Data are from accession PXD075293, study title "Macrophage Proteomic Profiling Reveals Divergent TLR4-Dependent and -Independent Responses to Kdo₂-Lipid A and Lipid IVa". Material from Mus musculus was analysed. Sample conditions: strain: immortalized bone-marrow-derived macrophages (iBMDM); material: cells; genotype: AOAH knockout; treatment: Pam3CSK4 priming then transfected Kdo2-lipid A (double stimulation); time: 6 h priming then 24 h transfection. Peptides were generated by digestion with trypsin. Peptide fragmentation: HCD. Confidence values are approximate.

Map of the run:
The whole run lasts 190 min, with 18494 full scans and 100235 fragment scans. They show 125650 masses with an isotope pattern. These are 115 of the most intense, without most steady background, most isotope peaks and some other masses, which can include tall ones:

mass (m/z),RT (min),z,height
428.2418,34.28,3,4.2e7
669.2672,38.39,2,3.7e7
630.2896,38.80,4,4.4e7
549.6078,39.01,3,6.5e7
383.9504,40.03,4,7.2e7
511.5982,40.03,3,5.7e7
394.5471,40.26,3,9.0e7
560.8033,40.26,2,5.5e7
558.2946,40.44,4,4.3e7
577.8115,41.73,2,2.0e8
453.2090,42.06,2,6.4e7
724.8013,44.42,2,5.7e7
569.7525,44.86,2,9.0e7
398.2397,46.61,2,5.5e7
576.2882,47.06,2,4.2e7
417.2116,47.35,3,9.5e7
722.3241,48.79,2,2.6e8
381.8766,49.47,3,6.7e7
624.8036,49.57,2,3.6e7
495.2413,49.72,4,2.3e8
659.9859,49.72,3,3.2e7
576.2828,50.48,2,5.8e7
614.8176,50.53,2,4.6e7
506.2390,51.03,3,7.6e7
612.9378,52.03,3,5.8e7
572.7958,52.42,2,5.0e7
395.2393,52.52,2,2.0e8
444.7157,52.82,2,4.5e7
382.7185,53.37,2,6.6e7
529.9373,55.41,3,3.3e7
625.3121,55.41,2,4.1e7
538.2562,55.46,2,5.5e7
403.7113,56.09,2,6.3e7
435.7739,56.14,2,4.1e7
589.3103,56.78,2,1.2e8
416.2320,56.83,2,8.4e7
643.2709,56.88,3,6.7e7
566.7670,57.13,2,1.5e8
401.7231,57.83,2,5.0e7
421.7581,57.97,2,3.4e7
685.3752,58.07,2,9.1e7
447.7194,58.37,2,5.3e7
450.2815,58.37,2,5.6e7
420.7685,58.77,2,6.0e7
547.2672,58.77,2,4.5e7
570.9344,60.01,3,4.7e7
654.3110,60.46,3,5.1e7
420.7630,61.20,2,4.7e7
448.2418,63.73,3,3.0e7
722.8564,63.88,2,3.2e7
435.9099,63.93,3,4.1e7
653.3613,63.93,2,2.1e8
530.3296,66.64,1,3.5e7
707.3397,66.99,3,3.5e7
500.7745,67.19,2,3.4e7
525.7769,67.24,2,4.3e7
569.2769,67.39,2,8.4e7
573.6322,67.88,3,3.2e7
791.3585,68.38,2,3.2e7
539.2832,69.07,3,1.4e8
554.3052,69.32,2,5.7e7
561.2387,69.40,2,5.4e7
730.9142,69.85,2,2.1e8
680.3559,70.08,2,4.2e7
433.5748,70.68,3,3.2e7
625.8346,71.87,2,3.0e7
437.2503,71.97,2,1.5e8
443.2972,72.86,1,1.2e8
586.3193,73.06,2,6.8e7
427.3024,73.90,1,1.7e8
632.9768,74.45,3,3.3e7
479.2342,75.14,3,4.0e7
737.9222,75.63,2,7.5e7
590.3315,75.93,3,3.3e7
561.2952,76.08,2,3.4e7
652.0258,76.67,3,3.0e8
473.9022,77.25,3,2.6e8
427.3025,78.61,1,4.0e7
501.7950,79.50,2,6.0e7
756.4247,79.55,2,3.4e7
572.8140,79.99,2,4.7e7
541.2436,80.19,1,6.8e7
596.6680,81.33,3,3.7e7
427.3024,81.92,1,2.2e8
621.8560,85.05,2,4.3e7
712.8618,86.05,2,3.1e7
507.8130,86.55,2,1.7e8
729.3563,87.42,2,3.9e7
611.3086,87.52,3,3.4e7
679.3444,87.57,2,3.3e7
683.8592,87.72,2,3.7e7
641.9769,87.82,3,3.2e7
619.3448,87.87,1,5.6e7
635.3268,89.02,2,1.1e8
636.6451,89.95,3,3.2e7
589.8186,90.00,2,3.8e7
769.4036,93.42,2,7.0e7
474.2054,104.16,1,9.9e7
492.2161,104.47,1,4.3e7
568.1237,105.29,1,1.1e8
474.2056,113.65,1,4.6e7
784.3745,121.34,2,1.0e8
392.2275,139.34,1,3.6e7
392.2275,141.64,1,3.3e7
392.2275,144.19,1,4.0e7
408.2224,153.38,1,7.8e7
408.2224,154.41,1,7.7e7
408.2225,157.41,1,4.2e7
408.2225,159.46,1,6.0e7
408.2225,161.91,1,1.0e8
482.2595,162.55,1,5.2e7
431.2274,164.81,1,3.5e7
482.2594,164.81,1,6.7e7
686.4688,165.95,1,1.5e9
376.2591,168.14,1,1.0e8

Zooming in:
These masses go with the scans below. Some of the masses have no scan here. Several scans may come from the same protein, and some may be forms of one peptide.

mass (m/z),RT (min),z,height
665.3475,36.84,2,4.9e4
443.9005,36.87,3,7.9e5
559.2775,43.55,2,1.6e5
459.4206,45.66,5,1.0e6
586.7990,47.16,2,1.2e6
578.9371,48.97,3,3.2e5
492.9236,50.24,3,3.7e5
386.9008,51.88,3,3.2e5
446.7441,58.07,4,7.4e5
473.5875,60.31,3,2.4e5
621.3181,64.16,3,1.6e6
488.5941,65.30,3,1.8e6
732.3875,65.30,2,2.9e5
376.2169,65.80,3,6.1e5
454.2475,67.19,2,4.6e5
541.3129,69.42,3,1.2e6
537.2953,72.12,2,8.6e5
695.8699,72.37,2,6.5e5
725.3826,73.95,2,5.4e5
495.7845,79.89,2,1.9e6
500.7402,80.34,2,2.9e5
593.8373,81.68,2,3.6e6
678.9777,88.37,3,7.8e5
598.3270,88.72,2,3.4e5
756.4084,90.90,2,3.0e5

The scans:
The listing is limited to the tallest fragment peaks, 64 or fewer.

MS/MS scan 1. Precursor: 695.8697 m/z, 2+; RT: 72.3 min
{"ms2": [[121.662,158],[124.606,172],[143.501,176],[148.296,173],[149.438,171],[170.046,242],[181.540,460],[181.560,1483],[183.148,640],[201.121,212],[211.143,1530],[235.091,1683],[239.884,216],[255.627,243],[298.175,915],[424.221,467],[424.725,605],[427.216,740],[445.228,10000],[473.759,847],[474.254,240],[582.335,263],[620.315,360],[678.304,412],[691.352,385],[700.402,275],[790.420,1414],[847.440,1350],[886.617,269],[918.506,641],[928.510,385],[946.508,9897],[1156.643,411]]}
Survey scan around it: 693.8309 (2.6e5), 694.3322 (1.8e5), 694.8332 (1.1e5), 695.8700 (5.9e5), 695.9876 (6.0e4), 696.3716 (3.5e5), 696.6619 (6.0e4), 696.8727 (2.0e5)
Explained peaks:
183.148 internal-PL-CO
201.121 internal-LS
211.143 internal-PL
235.091 y2
298.175 internal-PLS
424.221 b10^2+
427.216 y4-H2O
445.228 y4
473.759 b11^2+
620.315 b7
691.352 b8
790.420 b9
847.440 b10
928.510 b11-H2O
946.508 b11
1156.643 b13
Candidate peptides:
- HVSPAGAAVGVPLSE: good

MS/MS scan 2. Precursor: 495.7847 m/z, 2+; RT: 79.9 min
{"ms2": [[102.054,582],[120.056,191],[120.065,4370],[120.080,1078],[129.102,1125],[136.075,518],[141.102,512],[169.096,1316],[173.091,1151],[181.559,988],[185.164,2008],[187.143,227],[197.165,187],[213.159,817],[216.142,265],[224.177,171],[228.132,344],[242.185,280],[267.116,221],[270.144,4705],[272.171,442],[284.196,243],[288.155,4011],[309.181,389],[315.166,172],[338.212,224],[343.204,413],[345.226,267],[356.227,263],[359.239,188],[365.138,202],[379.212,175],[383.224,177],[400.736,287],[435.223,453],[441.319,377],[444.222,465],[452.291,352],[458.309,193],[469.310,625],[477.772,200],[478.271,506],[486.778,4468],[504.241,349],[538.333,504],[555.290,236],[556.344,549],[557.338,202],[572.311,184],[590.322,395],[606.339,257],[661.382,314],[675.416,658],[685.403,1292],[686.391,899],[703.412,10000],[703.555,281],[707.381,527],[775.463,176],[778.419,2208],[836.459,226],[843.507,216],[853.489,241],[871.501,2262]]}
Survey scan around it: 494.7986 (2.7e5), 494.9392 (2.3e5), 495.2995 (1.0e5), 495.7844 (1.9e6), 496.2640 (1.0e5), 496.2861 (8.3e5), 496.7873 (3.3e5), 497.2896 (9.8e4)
Explained peaks:
102.054 y1-H2O
120.065 y1
120.080 immonium F
141.102 internal-PA-CO
169.096 internal-PA
173.091 y2-H2O
224.177 b2-H2O
228.132 internal-LN
242.185 b2
270.144 y3-H2O
288.155 y3
315.166 internal-NIS
343.204 b6-H2O^2+
356.227 b3
400.736 b7^2+
435.223 y4
441.319 a4
469.310 b4
486.778 p-H2O^2+
504.241 y5-H2O
538.333 b5-H2O
556.344 b5
675.416 a6
685.403 b6-H2O
686.391 b6-NH3
703.412 b6
843.507 a8
853.489 b8-H2O
871.501 b8
Candidate peptides:
- KLNISFPAT: firm

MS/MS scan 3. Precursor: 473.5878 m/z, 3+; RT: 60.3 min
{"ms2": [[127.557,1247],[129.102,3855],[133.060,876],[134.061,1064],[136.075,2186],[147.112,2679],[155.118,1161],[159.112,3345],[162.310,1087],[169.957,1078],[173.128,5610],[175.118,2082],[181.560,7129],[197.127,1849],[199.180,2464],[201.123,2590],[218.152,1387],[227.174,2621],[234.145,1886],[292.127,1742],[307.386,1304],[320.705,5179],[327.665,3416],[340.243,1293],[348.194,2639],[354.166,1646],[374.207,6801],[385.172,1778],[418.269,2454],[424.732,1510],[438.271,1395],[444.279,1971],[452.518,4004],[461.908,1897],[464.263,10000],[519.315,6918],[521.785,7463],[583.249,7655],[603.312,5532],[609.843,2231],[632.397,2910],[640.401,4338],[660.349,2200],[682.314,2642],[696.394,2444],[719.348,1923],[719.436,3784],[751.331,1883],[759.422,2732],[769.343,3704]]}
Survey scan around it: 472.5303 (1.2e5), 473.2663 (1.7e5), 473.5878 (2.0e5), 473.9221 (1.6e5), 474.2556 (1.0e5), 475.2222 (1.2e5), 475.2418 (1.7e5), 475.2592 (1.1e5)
Explained peaks:
129.102 y1-H2O
147.112 y1
201.123 y2-NH3
218.152 y2
292.127 b5-H2O^2+
385.172 b7-H2O^2+
418.269 y4
519.315 y5
583.249 b5-H2O
609.843 y11^2+
632.397 y6
682.314 b6-H2O
719.436 y7
769.343 b7-H2O
Candidate peptides:
- EAERDVSLTSLAK: firm

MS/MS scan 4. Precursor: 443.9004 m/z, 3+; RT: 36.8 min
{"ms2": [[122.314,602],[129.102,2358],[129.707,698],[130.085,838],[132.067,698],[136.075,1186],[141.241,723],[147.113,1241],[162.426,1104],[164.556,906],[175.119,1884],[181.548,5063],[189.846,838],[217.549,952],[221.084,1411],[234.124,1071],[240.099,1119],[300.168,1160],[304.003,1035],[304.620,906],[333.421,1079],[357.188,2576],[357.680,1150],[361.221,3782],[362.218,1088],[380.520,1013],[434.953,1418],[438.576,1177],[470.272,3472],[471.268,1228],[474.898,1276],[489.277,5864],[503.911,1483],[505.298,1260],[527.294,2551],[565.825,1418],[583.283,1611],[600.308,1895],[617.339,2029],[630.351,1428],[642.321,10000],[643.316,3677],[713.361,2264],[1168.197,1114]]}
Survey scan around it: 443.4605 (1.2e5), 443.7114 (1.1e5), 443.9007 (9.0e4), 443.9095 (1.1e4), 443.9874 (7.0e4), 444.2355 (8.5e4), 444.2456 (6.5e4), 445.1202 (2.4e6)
Explained peaks:
175.119 y1
300.168 y5-H2O^2+
357.188 b3
361.221 y3
470.272 b4
471.268 y4-H2O
489.277 y4
527.294 b5
600.308 y5-NH3
617.339 y5
642.321 b6
713.361 b7
Candidate peptides:
- REALGDAQQSVR: firm

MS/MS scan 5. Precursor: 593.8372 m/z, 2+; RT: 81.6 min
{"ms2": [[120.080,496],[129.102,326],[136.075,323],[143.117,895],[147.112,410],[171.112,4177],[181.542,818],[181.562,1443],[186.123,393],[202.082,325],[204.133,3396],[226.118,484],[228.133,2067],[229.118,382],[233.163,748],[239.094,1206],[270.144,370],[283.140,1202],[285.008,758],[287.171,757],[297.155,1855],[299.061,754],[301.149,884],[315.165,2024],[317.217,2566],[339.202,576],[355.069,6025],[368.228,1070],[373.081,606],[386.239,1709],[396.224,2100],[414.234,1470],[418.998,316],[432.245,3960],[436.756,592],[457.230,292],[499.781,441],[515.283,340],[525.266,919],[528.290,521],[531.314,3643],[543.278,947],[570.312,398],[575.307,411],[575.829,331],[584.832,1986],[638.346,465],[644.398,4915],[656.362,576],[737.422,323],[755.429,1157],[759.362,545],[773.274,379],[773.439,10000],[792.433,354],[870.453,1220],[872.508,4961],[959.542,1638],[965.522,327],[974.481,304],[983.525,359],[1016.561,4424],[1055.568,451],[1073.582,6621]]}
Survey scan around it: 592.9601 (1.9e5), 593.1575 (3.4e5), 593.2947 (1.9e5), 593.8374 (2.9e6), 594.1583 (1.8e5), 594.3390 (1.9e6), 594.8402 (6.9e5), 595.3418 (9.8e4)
Explained peaks:
129.102 y1-H2O
143.117 a2
147.112 y1
171.112 b2
186.123 y2-H2O
202.082 internal-GGS
204.133 y2
228.133 b3
229.118 internal-VE
287.171 a4
297.155 b4-H2O
301.149 internal-GGSV
315.165 b4
317.217 y3
386.239 a5
396.224 b5-H2O
414.234 b5
432.245 y4
436.756 y8^2+
457.230 internal-ELVD
499.781 y10-H2O^2+
515.283 a6
525.266 b6-H2O
528.290 y11-H2O^2+
531.314 y5
543.278 b6
584.832 p-H2O^2+
638.346 b7-H2O
644.398 y6
656.362 b7
737.422 b8-H2O
755.429 b8
773.439 y7
870.453 b9
872.508 y8
959.542 y9
965.522 b10-H2O
1016.561 y10
1055.568 y11-H2O
1073.582 y11
Candidate peptides:
- LGGSVELVDIGK: firm

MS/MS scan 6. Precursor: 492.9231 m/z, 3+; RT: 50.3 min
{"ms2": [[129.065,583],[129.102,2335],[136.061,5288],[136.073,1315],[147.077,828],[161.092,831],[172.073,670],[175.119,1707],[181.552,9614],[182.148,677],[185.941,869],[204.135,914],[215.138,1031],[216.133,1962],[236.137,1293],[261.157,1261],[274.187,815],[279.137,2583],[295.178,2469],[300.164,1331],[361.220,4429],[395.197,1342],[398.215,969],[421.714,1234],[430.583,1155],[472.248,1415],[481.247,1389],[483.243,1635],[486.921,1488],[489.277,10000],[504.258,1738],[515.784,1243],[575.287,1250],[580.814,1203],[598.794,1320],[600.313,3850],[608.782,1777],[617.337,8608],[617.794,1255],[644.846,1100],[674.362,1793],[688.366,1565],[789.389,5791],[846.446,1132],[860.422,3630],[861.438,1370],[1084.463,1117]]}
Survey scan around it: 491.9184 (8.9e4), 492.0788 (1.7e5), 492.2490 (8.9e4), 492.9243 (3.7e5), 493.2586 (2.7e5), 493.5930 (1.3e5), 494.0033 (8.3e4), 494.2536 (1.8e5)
Against scan 4, the neutral mass is about 147.07 Da heavier. Recurring here: scan 4's y1, y3 and y4. Shifted by that mass: scan 4's b3 to 504.258 (b4 here), b4 to 617.337 (b5 here), b5 to 674.362 (b6 here), b6 to 789.389 (b7 here), b7 to 860.422 (b8 here).
Explained peaks:
175.119 y1
236.137 y4-H2O^2+
274.187 y2
361.220 y3
395.197 b7^2+
421.714 b8-H2O^2+
472.248 y4-NH3
486.921 p-H2O^3+
489.277 y4
504.258 b4
600.313 b5-NH3
617.337 b5
674.362 b6
688.366 y6
789.389 b7
860.422 b8
Candidate peptides:
- FREALGDAQQSVR: firm

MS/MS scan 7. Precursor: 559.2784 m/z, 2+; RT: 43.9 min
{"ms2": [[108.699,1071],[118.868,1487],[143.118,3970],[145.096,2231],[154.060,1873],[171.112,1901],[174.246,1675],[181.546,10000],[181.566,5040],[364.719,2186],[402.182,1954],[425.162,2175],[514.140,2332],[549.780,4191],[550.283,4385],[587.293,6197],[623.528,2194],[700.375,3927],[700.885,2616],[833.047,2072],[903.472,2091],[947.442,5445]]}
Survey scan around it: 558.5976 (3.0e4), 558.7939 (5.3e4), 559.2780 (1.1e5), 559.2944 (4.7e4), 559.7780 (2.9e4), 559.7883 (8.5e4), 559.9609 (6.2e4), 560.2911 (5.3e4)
Explained peaks: -
Candidate peptides: unidentified

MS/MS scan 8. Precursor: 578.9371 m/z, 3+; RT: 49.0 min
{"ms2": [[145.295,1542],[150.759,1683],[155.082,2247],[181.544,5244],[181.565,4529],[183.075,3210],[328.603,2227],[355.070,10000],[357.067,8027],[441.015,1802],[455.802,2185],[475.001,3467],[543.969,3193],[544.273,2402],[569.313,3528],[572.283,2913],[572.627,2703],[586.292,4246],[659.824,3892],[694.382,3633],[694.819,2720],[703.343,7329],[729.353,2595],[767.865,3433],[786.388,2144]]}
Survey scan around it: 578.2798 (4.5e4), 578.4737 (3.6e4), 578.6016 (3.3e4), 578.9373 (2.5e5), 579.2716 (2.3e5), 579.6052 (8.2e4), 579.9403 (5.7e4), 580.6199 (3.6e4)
Explained peaks:
183.075 b2-H2O
544.273 y4
586.292 y10^2+
659.824 y11^2+
694.819 y12-NH3^2+
703.343 y12^2+
729.353 y6
767.865 y13^2+
786.388 y7
Candidate peptides:
- EAESFKEQGNAYYAK: firm

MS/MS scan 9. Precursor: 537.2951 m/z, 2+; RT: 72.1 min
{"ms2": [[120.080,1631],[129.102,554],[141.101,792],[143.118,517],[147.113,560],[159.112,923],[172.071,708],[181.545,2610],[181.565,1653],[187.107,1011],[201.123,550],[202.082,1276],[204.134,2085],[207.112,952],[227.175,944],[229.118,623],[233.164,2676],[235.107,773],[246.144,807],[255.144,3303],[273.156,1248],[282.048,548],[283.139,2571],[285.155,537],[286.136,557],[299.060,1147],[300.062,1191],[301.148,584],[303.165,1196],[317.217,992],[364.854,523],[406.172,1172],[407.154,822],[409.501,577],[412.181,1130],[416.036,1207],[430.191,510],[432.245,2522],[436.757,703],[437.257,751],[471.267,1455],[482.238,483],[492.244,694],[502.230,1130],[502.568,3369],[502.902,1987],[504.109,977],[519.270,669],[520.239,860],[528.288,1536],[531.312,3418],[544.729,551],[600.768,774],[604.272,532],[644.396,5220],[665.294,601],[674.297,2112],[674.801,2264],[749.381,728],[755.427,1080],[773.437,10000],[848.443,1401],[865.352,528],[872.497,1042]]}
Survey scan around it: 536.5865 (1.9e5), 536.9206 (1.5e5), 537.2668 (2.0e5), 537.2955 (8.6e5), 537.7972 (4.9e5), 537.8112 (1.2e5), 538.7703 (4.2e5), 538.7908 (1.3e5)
Compared with scan 5, this peptide measures about 113.08 Da lighter. The peaks in common include scan 5's y2, y3, y4, y5, y6, y7, y8 and y8^2+. Shifted by that mass: that scan's b4 to 202.082 (b3 here), b5 to 301.148 (b4 here), b6 to 430.191 (b5 here).
Explained peaks:
129.102 y1-H2O
147.113 y1
187.107 y2-NH3
201.123 internal-VE-CO
202.082 b3
204.134 y2
229.118 internal-VE
273.156 a4
283.139 b4-H2O
286.136 internal-DIG
301.148 b4
317.217 y3
412.181 b5-H2O
430.191 b5
432.245 y4
436.757 y8^2+
437.257 y8^2+ isotope
471.267 y9-H2O^2+
528.288 p-H2O^2+
531.312 y5
644.396 y6
755.427 y7-H2O
773.437 y7
872.497 y8
Candidate peptides:
- GGSVELVDIGK: firm

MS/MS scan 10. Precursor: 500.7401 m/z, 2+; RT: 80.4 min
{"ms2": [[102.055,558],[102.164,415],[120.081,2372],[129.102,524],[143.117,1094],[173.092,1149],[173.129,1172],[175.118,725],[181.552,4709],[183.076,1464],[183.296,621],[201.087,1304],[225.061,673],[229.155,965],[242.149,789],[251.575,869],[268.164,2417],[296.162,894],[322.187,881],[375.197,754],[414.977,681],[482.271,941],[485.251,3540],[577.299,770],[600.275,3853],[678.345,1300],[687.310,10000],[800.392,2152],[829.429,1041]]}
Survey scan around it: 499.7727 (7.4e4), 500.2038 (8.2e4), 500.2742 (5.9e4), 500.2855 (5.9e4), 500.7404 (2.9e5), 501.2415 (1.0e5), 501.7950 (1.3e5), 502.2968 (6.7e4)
Explained peaks:
102.055 a1
120.081 immonium F
173.092 a2
175.118 y1
183.076 b2-H2O
201.087 b2
296.162 b3-H2O
322.187 y2
485.251 y3
600.275 y4
687.310 y5
800.392 y6
Candidate peptides:
- EAISDYFR: firm

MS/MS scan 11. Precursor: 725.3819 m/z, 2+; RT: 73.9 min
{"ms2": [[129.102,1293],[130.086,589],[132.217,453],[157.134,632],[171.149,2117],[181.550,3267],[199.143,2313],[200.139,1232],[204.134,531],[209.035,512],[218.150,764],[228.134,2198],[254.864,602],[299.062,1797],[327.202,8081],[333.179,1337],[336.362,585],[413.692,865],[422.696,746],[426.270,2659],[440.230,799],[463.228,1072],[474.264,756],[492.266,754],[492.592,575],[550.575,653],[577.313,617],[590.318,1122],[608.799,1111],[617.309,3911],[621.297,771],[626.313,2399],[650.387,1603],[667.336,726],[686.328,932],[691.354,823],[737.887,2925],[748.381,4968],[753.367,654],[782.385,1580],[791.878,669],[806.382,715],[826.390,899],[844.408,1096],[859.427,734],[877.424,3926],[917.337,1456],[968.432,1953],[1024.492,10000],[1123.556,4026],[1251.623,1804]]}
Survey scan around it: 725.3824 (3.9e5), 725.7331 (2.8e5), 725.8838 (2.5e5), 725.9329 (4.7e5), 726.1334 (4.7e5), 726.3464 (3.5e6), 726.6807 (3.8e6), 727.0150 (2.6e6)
Explained peaks:
129.102 y1-H2O
130.086 y1-NH3
171.149 a2
199.143 b2
200.139 y2-H2O
218.150 y2
228.134 internal-VQ
327.202 b3
333.179 y3
426.270 b4
590.318 y6
617.309 y12-H2O^2+
626.313 y12^2+
667.336 y13-NH3^2+
691.354 y7
748.381 y8
859.427 y9-H2O
877.424 y9
1024.492 y10
1123.556 y11
1251.623 y12
Candidate peptides:
- VVQVFEGTSGIDAK: firm

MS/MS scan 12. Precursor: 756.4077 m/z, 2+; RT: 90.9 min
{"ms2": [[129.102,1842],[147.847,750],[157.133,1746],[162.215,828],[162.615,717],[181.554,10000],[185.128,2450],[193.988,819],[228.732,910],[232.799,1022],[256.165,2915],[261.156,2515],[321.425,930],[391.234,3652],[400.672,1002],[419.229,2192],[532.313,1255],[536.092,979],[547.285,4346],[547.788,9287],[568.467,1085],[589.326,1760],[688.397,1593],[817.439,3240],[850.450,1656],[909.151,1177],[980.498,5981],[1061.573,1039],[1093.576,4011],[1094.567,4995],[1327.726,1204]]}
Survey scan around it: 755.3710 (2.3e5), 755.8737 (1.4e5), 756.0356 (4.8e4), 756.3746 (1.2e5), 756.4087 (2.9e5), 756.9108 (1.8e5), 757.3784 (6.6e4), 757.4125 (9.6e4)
Explained peaks:
157.133 a2
185.128 b2
256.165 b3
261.156 y2
391.234 a4
419.229 b4
532.313 b5
589.326 y5
688.397 y6
817.439 y7
980.498 y8
1093.576 y9
Candidate peptides:
- LAAYLYEVSQLKN: firm

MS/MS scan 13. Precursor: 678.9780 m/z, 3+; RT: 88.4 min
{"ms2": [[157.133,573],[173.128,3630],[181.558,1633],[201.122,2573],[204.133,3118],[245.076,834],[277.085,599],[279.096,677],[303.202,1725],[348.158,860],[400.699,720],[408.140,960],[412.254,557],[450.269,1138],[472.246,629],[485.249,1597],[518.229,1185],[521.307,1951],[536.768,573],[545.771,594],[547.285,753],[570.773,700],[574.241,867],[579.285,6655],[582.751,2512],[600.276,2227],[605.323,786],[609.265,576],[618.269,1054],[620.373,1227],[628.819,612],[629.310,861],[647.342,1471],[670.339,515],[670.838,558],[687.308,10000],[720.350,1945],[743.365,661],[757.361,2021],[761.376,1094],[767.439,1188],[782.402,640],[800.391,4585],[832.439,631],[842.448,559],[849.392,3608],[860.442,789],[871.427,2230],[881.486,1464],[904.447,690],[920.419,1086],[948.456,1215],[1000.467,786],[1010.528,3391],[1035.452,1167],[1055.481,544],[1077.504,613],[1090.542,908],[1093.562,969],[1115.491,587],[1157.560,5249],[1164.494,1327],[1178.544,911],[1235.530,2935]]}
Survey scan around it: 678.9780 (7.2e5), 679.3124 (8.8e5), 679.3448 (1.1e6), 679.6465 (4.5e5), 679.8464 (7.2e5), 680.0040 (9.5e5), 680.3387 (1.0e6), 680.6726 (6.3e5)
Relative to scan 10, the neutral mass is about 1034.45 Da heavier. Recurring here: scan 10's y3, y4, y5 and y6. Moved by the same mass: scan 10's b2 to 1235.530 (b11 here).
Explained peaks:
173.128 internal-IS-CO
201.122 internal-IS
245.076 internal-DE
279.096 internal-YD
400.699 y6^2+
408.140 internal-YDE
485.249 y3
518.229 b9^2+
574.241 b10-NH3^2+
582.751 b10^2+
600.276 y4
609.265 b11-H2O^2+
618.269 b11^2+
687.308 y5
757.361 b7
800.391 y6
871.427 y7
920.419 b8
1000.467 y8
1035.452 b9
1115.491 y9
1164.494 b10
1235.530 b11
Candidate peptides:
- AFTHTAQYDEAISDYFR: firm

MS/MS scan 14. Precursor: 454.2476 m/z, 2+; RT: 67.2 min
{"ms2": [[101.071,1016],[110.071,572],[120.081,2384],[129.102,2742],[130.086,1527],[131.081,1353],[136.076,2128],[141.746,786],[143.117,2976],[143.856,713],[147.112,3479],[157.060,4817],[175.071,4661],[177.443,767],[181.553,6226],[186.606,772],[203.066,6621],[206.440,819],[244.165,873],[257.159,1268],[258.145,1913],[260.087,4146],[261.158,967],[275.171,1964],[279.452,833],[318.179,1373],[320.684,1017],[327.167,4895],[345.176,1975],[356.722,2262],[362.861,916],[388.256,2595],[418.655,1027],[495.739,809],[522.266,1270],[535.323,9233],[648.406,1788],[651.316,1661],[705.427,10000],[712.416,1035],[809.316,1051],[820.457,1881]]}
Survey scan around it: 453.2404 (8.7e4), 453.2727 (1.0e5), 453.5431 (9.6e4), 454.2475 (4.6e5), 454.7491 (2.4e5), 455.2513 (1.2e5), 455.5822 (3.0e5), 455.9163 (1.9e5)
Explained peaks:
101.071 immonium Q
120.081 immonium F
129.102 y1-H2O
130.086 y1-NH3
147.112 y1
175.071 a2
203.066 b2
257.159 y2-H2O
258.145 y2-NH3
260.087 b3
261.158 internal-LF
275.171 y2
318.179 internal-GLF
388.256 y3
535.323 y4
648.406 y5
705.427 y6
820.457 y7
Candidate peptides:
- SDGLFLQK: firm

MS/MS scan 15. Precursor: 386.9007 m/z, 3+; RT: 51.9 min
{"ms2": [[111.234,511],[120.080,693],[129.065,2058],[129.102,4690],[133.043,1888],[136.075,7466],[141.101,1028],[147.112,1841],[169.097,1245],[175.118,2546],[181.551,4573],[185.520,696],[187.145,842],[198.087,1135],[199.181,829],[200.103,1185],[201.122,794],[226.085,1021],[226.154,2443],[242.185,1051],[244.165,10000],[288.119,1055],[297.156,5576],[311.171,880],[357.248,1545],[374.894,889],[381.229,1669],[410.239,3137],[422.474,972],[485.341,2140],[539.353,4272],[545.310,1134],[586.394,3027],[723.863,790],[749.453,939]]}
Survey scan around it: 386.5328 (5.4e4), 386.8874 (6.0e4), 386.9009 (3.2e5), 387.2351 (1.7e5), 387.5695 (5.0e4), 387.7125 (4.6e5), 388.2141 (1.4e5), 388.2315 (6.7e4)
Explained peaks:
129.102 y1-H2O
136.075 immonium Y
141.101 a2
147.112 y1
169.097 b2
200.103 internal-AQ
226.154 y2-H2O
242.185 internal-LK
244.165 y2
297.156 b3
381.229 p-NH3^3+
410.239 b4
485.341 y4
586.394 y5
749.453 y6
Candidate peptides:
- PAQLYTLKPK: firm

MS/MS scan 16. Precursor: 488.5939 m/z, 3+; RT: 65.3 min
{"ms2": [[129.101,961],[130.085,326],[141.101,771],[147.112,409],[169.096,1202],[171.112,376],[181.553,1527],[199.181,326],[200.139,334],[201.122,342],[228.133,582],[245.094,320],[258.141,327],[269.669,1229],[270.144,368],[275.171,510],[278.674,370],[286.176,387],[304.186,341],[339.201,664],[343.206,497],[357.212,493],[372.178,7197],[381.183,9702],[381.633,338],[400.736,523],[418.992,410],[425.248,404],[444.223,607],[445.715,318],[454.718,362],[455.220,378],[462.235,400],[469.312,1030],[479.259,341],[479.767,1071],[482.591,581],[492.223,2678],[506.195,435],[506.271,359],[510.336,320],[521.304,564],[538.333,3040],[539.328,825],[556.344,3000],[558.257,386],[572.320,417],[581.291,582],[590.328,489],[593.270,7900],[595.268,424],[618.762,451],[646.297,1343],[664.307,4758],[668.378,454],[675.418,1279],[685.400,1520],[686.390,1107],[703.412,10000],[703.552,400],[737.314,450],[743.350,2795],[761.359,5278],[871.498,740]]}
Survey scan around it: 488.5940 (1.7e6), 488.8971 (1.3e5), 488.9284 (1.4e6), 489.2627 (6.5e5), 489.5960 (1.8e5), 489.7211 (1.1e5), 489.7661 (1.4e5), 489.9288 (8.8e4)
Relative to scan 2, the neutral mass is about 473.21 Da heavier. Recurring here: scan 2's b4, b5, b6, b7^2+ and b8. Moved by the same mass: scan 2's y1 to 593.270 (y5 here), y3 to 761.359 (y7 here).
Explained peaks:
129.101 y1-H2O
130.085 y1-NH3
141.101 internal-PA-CO
147.112 y1
169.096 internal-PA
200.139 internal-LN-CO
201.122 internal-IS
228.133 internal-LN
258.141 y2-NH3
269.669 b5-H2O^2+
270.144 internal-PAT
275.171 y2
278.674 b5^2+
339.201 b3-NH3
343.206 b6-H2O^2+
372.178 y7-H2O^2+
381.183 y7^2+
400.736 b7^2+
445.715 y8-H2O^2+
454.718 y8^2+
455.220 y8^2+ isotope
462.235 internal-NISF
469.312 b4
482.591 p-H2O^3+
492.223 y4
538.333 b5-H2O
556.344 b5
593.270 y5
646.297 y6-H2O
664.307 y6
675.418 a6
685.400 b6-H2O
686.390 b6-NH3
703.412 b6
743.350 y7-H2O
761.359 y7
871.498 b8
Candidate peptides:
- KLNISFPATGC(+57.02)QK: firm

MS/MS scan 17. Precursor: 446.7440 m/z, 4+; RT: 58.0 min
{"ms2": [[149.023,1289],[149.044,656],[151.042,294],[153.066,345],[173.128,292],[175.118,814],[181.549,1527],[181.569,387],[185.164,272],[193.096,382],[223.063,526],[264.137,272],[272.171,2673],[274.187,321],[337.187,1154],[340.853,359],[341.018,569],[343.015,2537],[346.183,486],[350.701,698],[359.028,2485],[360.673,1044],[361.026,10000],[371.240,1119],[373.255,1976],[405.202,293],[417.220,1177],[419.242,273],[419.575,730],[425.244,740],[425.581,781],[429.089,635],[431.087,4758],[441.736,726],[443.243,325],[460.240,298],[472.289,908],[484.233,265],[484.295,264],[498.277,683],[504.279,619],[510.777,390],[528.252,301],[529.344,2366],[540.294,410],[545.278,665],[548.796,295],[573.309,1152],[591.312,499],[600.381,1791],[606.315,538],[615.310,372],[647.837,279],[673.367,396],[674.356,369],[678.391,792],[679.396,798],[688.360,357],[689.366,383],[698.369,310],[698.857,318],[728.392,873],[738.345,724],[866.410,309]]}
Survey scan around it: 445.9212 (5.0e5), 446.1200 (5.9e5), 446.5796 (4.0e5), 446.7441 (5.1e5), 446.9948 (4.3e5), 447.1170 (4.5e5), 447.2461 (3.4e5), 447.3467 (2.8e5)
Explained peaks:
175.118 y1
272.171 y2
371.240 y3
441.736 b8^2+
472.289 y4
498.277 b9^2+
540.294 b10-NH3^2+
548.796 b10^2+
606.315 b11^2+
615.310 b5
647.837 b12-H2O^2+
688.360 y6
728.392 b6
Candidate peptides:
- KGEK(+57.02)DIPGLTDTTVPR: speculative
- K(+57.02)GEKDIPGLTDTTVPR: speculative
- (+57.02)-KGEKDIPGLTDTTVPR: speculative
- KGE(+57.02)KDIPGLTDTTVPR: speculative
The site of the modification is ambiguous.

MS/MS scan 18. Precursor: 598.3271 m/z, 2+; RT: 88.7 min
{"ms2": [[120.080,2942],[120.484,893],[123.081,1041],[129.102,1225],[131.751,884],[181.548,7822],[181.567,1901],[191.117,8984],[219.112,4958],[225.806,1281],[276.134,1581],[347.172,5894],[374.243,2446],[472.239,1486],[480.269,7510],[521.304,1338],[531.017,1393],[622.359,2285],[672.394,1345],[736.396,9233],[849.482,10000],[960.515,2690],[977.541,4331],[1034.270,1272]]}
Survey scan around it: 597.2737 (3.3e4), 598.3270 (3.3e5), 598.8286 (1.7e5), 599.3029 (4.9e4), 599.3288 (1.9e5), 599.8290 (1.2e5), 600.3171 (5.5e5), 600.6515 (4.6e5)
Explained peaks:
120.080 immonium F
129.102 y1-H2O
191.117 a2
219.112 b2
276.134 internal-FQ
347.172 b3
374.243 y3
480.269 y8-H2O^2+
521.304 y4
622.359 y5
736.396 y6
849.482 y7
960.515 y8-NH3
977.541 y8
Candidate peptides:
- AFQINTFNLK: firm

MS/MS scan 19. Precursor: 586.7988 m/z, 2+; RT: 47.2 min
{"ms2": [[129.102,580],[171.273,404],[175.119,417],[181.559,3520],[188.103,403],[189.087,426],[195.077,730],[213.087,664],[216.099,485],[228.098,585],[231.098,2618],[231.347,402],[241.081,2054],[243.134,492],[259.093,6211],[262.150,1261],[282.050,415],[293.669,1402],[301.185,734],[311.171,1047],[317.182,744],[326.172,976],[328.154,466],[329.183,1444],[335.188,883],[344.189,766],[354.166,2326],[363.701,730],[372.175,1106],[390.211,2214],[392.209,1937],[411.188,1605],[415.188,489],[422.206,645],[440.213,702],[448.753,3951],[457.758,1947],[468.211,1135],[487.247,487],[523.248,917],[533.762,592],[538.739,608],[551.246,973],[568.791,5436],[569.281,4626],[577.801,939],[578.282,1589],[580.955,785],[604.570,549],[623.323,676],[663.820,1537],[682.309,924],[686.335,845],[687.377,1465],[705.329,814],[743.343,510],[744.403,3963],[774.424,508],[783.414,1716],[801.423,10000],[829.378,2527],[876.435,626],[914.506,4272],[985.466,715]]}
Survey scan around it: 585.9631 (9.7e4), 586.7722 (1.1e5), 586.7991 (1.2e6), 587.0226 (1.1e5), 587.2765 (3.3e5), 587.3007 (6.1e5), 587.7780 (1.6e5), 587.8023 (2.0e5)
Explained peaks:
175.119 y1
188.103 internal-QS-CO
216.099 internal-QS
231.098 a2
241.081 b2-H2O
243.134 internal-EL
259.093 b2
262.150 y2
293.669 y5^2+
329.183 internal-LGGT
335.188 y6-H2O^2+
344.189 y6^2+
354.166 b3-H2O
363.701 y7-H2O^2+
372.175 b3
390.211 y3
392.209 y8-H2O^2+
411.188 b4-H2O
448.753 y9-H2O^2+
457.758 y9^2+
468.211 b5-H2O
577.801 p-H2O^2+
578.282 p-NH3^2+
687.377 y6
744.403 y7
783.414 y8-H2O
801.423 y8
914.506 y9
Candidate peptides:
- EELGGTPVQSR: firm

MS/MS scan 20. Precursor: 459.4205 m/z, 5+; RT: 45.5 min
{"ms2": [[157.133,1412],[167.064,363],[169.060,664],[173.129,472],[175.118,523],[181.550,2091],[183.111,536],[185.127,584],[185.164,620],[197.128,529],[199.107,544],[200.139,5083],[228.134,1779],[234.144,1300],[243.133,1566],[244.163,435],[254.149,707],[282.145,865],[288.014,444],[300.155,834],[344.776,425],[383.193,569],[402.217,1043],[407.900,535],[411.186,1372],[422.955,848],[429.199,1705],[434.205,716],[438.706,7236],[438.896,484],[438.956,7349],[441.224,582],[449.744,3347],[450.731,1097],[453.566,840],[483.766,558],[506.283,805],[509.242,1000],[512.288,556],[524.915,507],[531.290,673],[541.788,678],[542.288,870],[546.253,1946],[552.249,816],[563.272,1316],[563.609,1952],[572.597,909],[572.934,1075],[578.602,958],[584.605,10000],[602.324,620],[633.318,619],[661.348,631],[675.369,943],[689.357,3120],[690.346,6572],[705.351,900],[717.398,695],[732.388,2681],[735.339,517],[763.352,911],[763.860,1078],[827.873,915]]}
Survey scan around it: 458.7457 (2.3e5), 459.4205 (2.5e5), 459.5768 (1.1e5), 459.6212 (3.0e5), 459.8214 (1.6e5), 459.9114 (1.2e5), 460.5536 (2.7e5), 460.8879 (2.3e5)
Explained peaks: -
Candidate peptides: unknown

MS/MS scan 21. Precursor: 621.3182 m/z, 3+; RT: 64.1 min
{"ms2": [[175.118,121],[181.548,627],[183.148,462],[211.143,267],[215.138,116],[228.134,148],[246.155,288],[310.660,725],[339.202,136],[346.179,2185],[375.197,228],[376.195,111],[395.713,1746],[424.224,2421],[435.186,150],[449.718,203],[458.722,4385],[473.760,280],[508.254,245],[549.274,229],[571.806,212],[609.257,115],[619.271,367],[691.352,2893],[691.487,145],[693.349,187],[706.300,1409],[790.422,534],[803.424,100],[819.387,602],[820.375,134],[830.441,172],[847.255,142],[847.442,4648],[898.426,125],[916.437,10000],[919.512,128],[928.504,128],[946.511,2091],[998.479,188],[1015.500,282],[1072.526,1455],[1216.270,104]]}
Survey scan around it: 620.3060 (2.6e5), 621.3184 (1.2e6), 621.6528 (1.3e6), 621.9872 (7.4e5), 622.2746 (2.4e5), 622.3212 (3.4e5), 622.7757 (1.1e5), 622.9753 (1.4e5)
Relative to scan 1, this peptide measures about 471.21 Da heavier. The peaks in common include scan 1's b8, b9, b10, b10^2+, b11 and b11^2+. Moved by the same mass: that scan's y2 to 706.300 (y6 here), y4 to 916.437 (y8 here).
Explained peaks:
175.118 y1
183.148 internal-PL-CO
211.143 internal-PL
228.134 internal-AVG
246.155 y2
310.660 b7^2+
346.179 b8^2+
375.197 y3
395.713 b9^2+
424.224 b10^2+
449.718 y8-H2O^2+
458.722 y8^2+
473.760 b11^2+
508.254 y9^2+
549.274 b6
619.271 y5
691.352 b8
706.300 y6
790.422 b9
819.387 y7
847.442 b10
898.426 y8-H2O
916.437 y8
928.504 b11-H2O
946.511 b11
998.479 y9-NH3
1015.500 y9
1072.526 y10
Candidate peptides:
- HVSPAGAAVGVPLSEDEAR: firm

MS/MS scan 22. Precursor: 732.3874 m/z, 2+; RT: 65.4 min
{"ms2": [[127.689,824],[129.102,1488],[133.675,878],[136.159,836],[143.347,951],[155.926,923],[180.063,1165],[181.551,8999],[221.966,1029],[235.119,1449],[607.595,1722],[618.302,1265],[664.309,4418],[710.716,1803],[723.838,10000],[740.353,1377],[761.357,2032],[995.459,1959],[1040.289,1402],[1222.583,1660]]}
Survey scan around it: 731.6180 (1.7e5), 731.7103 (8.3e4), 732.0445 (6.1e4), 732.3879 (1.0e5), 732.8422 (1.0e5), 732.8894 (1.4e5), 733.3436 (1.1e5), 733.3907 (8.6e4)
Explained peaks:
129.102 y1-H2O
664.309 y6
761.357 y7
995.459 y9
1222.583 y11
Candidate peptides:
- KLNISFPATGC(+57.02)QK: good

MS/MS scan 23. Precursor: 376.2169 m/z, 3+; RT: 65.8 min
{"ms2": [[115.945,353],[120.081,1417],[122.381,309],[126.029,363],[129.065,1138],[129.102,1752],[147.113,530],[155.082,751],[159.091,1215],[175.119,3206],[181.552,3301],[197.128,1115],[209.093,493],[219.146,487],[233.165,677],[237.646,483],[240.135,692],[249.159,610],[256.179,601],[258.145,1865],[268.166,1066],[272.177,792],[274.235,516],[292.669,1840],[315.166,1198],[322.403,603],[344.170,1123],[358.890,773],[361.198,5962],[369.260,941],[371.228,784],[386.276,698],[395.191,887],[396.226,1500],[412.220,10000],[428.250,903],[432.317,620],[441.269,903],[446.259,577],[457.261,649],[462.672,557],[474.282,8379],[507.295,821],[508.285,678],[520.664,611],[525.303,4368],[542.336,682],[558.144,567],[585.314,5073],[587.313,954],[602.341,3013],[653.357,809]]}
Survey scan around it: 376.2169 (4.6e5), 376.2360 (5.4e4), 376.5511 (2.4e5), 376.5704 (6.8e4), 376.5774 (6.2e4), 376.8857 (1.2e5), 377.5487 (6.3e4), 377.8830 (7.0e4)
Explained peaks:
155.082 internal-PG
159.091 immonium W
175.119 y1
237.646 y3^2+
240.135 b2-H2O
258.145 b2
268.166 internal-PGL
344.170 y2-NH3
361.198 y2
395.191 b4-NH3
396.226 internal-PGLQ
412.220 b4
457.261 y3-NH3
474.282 y3
507.295 b5-H2O
525.303 b5
585.314 y4-NH3
602.341 y4
653.357 b6
Candidate peptides:
- KEPGLQIWR: firm

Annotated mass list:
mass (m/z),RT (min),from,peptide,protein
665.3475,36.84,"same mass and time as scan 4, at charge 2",REALGDAQQSVR,Dnajc7
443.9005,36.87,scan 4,REALGDAQQSVR,Dnajc7
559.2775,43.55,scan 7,unknown,-
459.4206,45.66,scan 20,unknown,-
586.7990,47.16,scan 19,EELGGTPVQSR,Gsn
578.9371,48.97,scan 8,EAESFKEQGNAYYAK,Dnajc7
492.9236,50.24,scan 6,FREALGDAQQSVR,Dnajc7
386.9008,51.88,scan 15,PAQLYTLKPK,Atic
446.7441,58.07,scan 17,KGEK(+57.02)DIPGLTDTTVPR (only a guess),"Rps6, if the peptide is right"
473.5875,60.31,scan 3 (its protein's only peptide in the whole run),EAERDVSLTSLAK,Gemin4 (rests on one peptide)
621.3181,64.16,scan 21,HVSPAGAAVGVPLSEDEAR,Atic
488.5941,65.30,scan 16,KLNISFPATGC(+57.02)QK,Rps6
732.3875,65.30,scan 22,KLNISFPATGC(+57.02)QK,Rps6
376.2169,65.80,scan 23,KEPGLQIWR,Gsn
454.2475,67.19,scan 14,SDGLFLQK,Idh3a
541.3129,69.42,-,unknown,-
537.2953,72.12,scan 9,GGSVELVDIGK,Cndp2
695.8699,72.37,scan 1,HVSPAGAAVGVPLSE,Atic
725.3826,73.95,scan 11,VVQVFEGTSGIDAK,Atp6v1b2
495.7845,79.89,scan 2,KLNISFPAT,Rps6
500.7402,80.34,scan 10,EAISDYFR,Atic
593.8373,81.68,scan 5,LGGSVELVDIGK,Cndp2
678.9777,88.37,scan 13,AFTHTAQYDEAISDYFR,Atic
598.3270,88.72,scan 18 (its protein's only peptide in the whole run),AFQINTFNLK,Lamp2 (rests on one peptide)
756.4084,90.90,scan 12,LAAYLYEVSQLKN,Cndp2

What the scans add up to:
- Scans 1, 10, 13, 15 and 21: 5 peptides of Bifunctional purine biosynthesis protein ATIC (Atic, Q9CWJ9). These scans cover residues 178-194, 216-225 and 267-285 of its 592 residues.
- Scans 2, 16 and 22: 2 peptides of Small ribosomal subunit protein eS6 (Rps6, P62754). These scans cover residues 2-14 of its 249 residues. Scan 17 may belong here too.
- Scans 4, 6 and 8: 3 peptides of DnaJ homolog subfamily C member 7 (Dnajc7, Q9QYI3). These scans cover residues 27-41 and 78-90 of its 494 residues.
- Scans 5, 9 and 12: 3 peptides of Cytosolic non-specific dipeptidase (Cndp2, Q9D1A2). These scans cover residues 55-66 and 463-475 of its 475 residues.
- Scans 19 and 23: 2 peptides of Gelsolin (Gsn, P13020). These scans cover residues 62-70 and 513-523 of its 780 residues.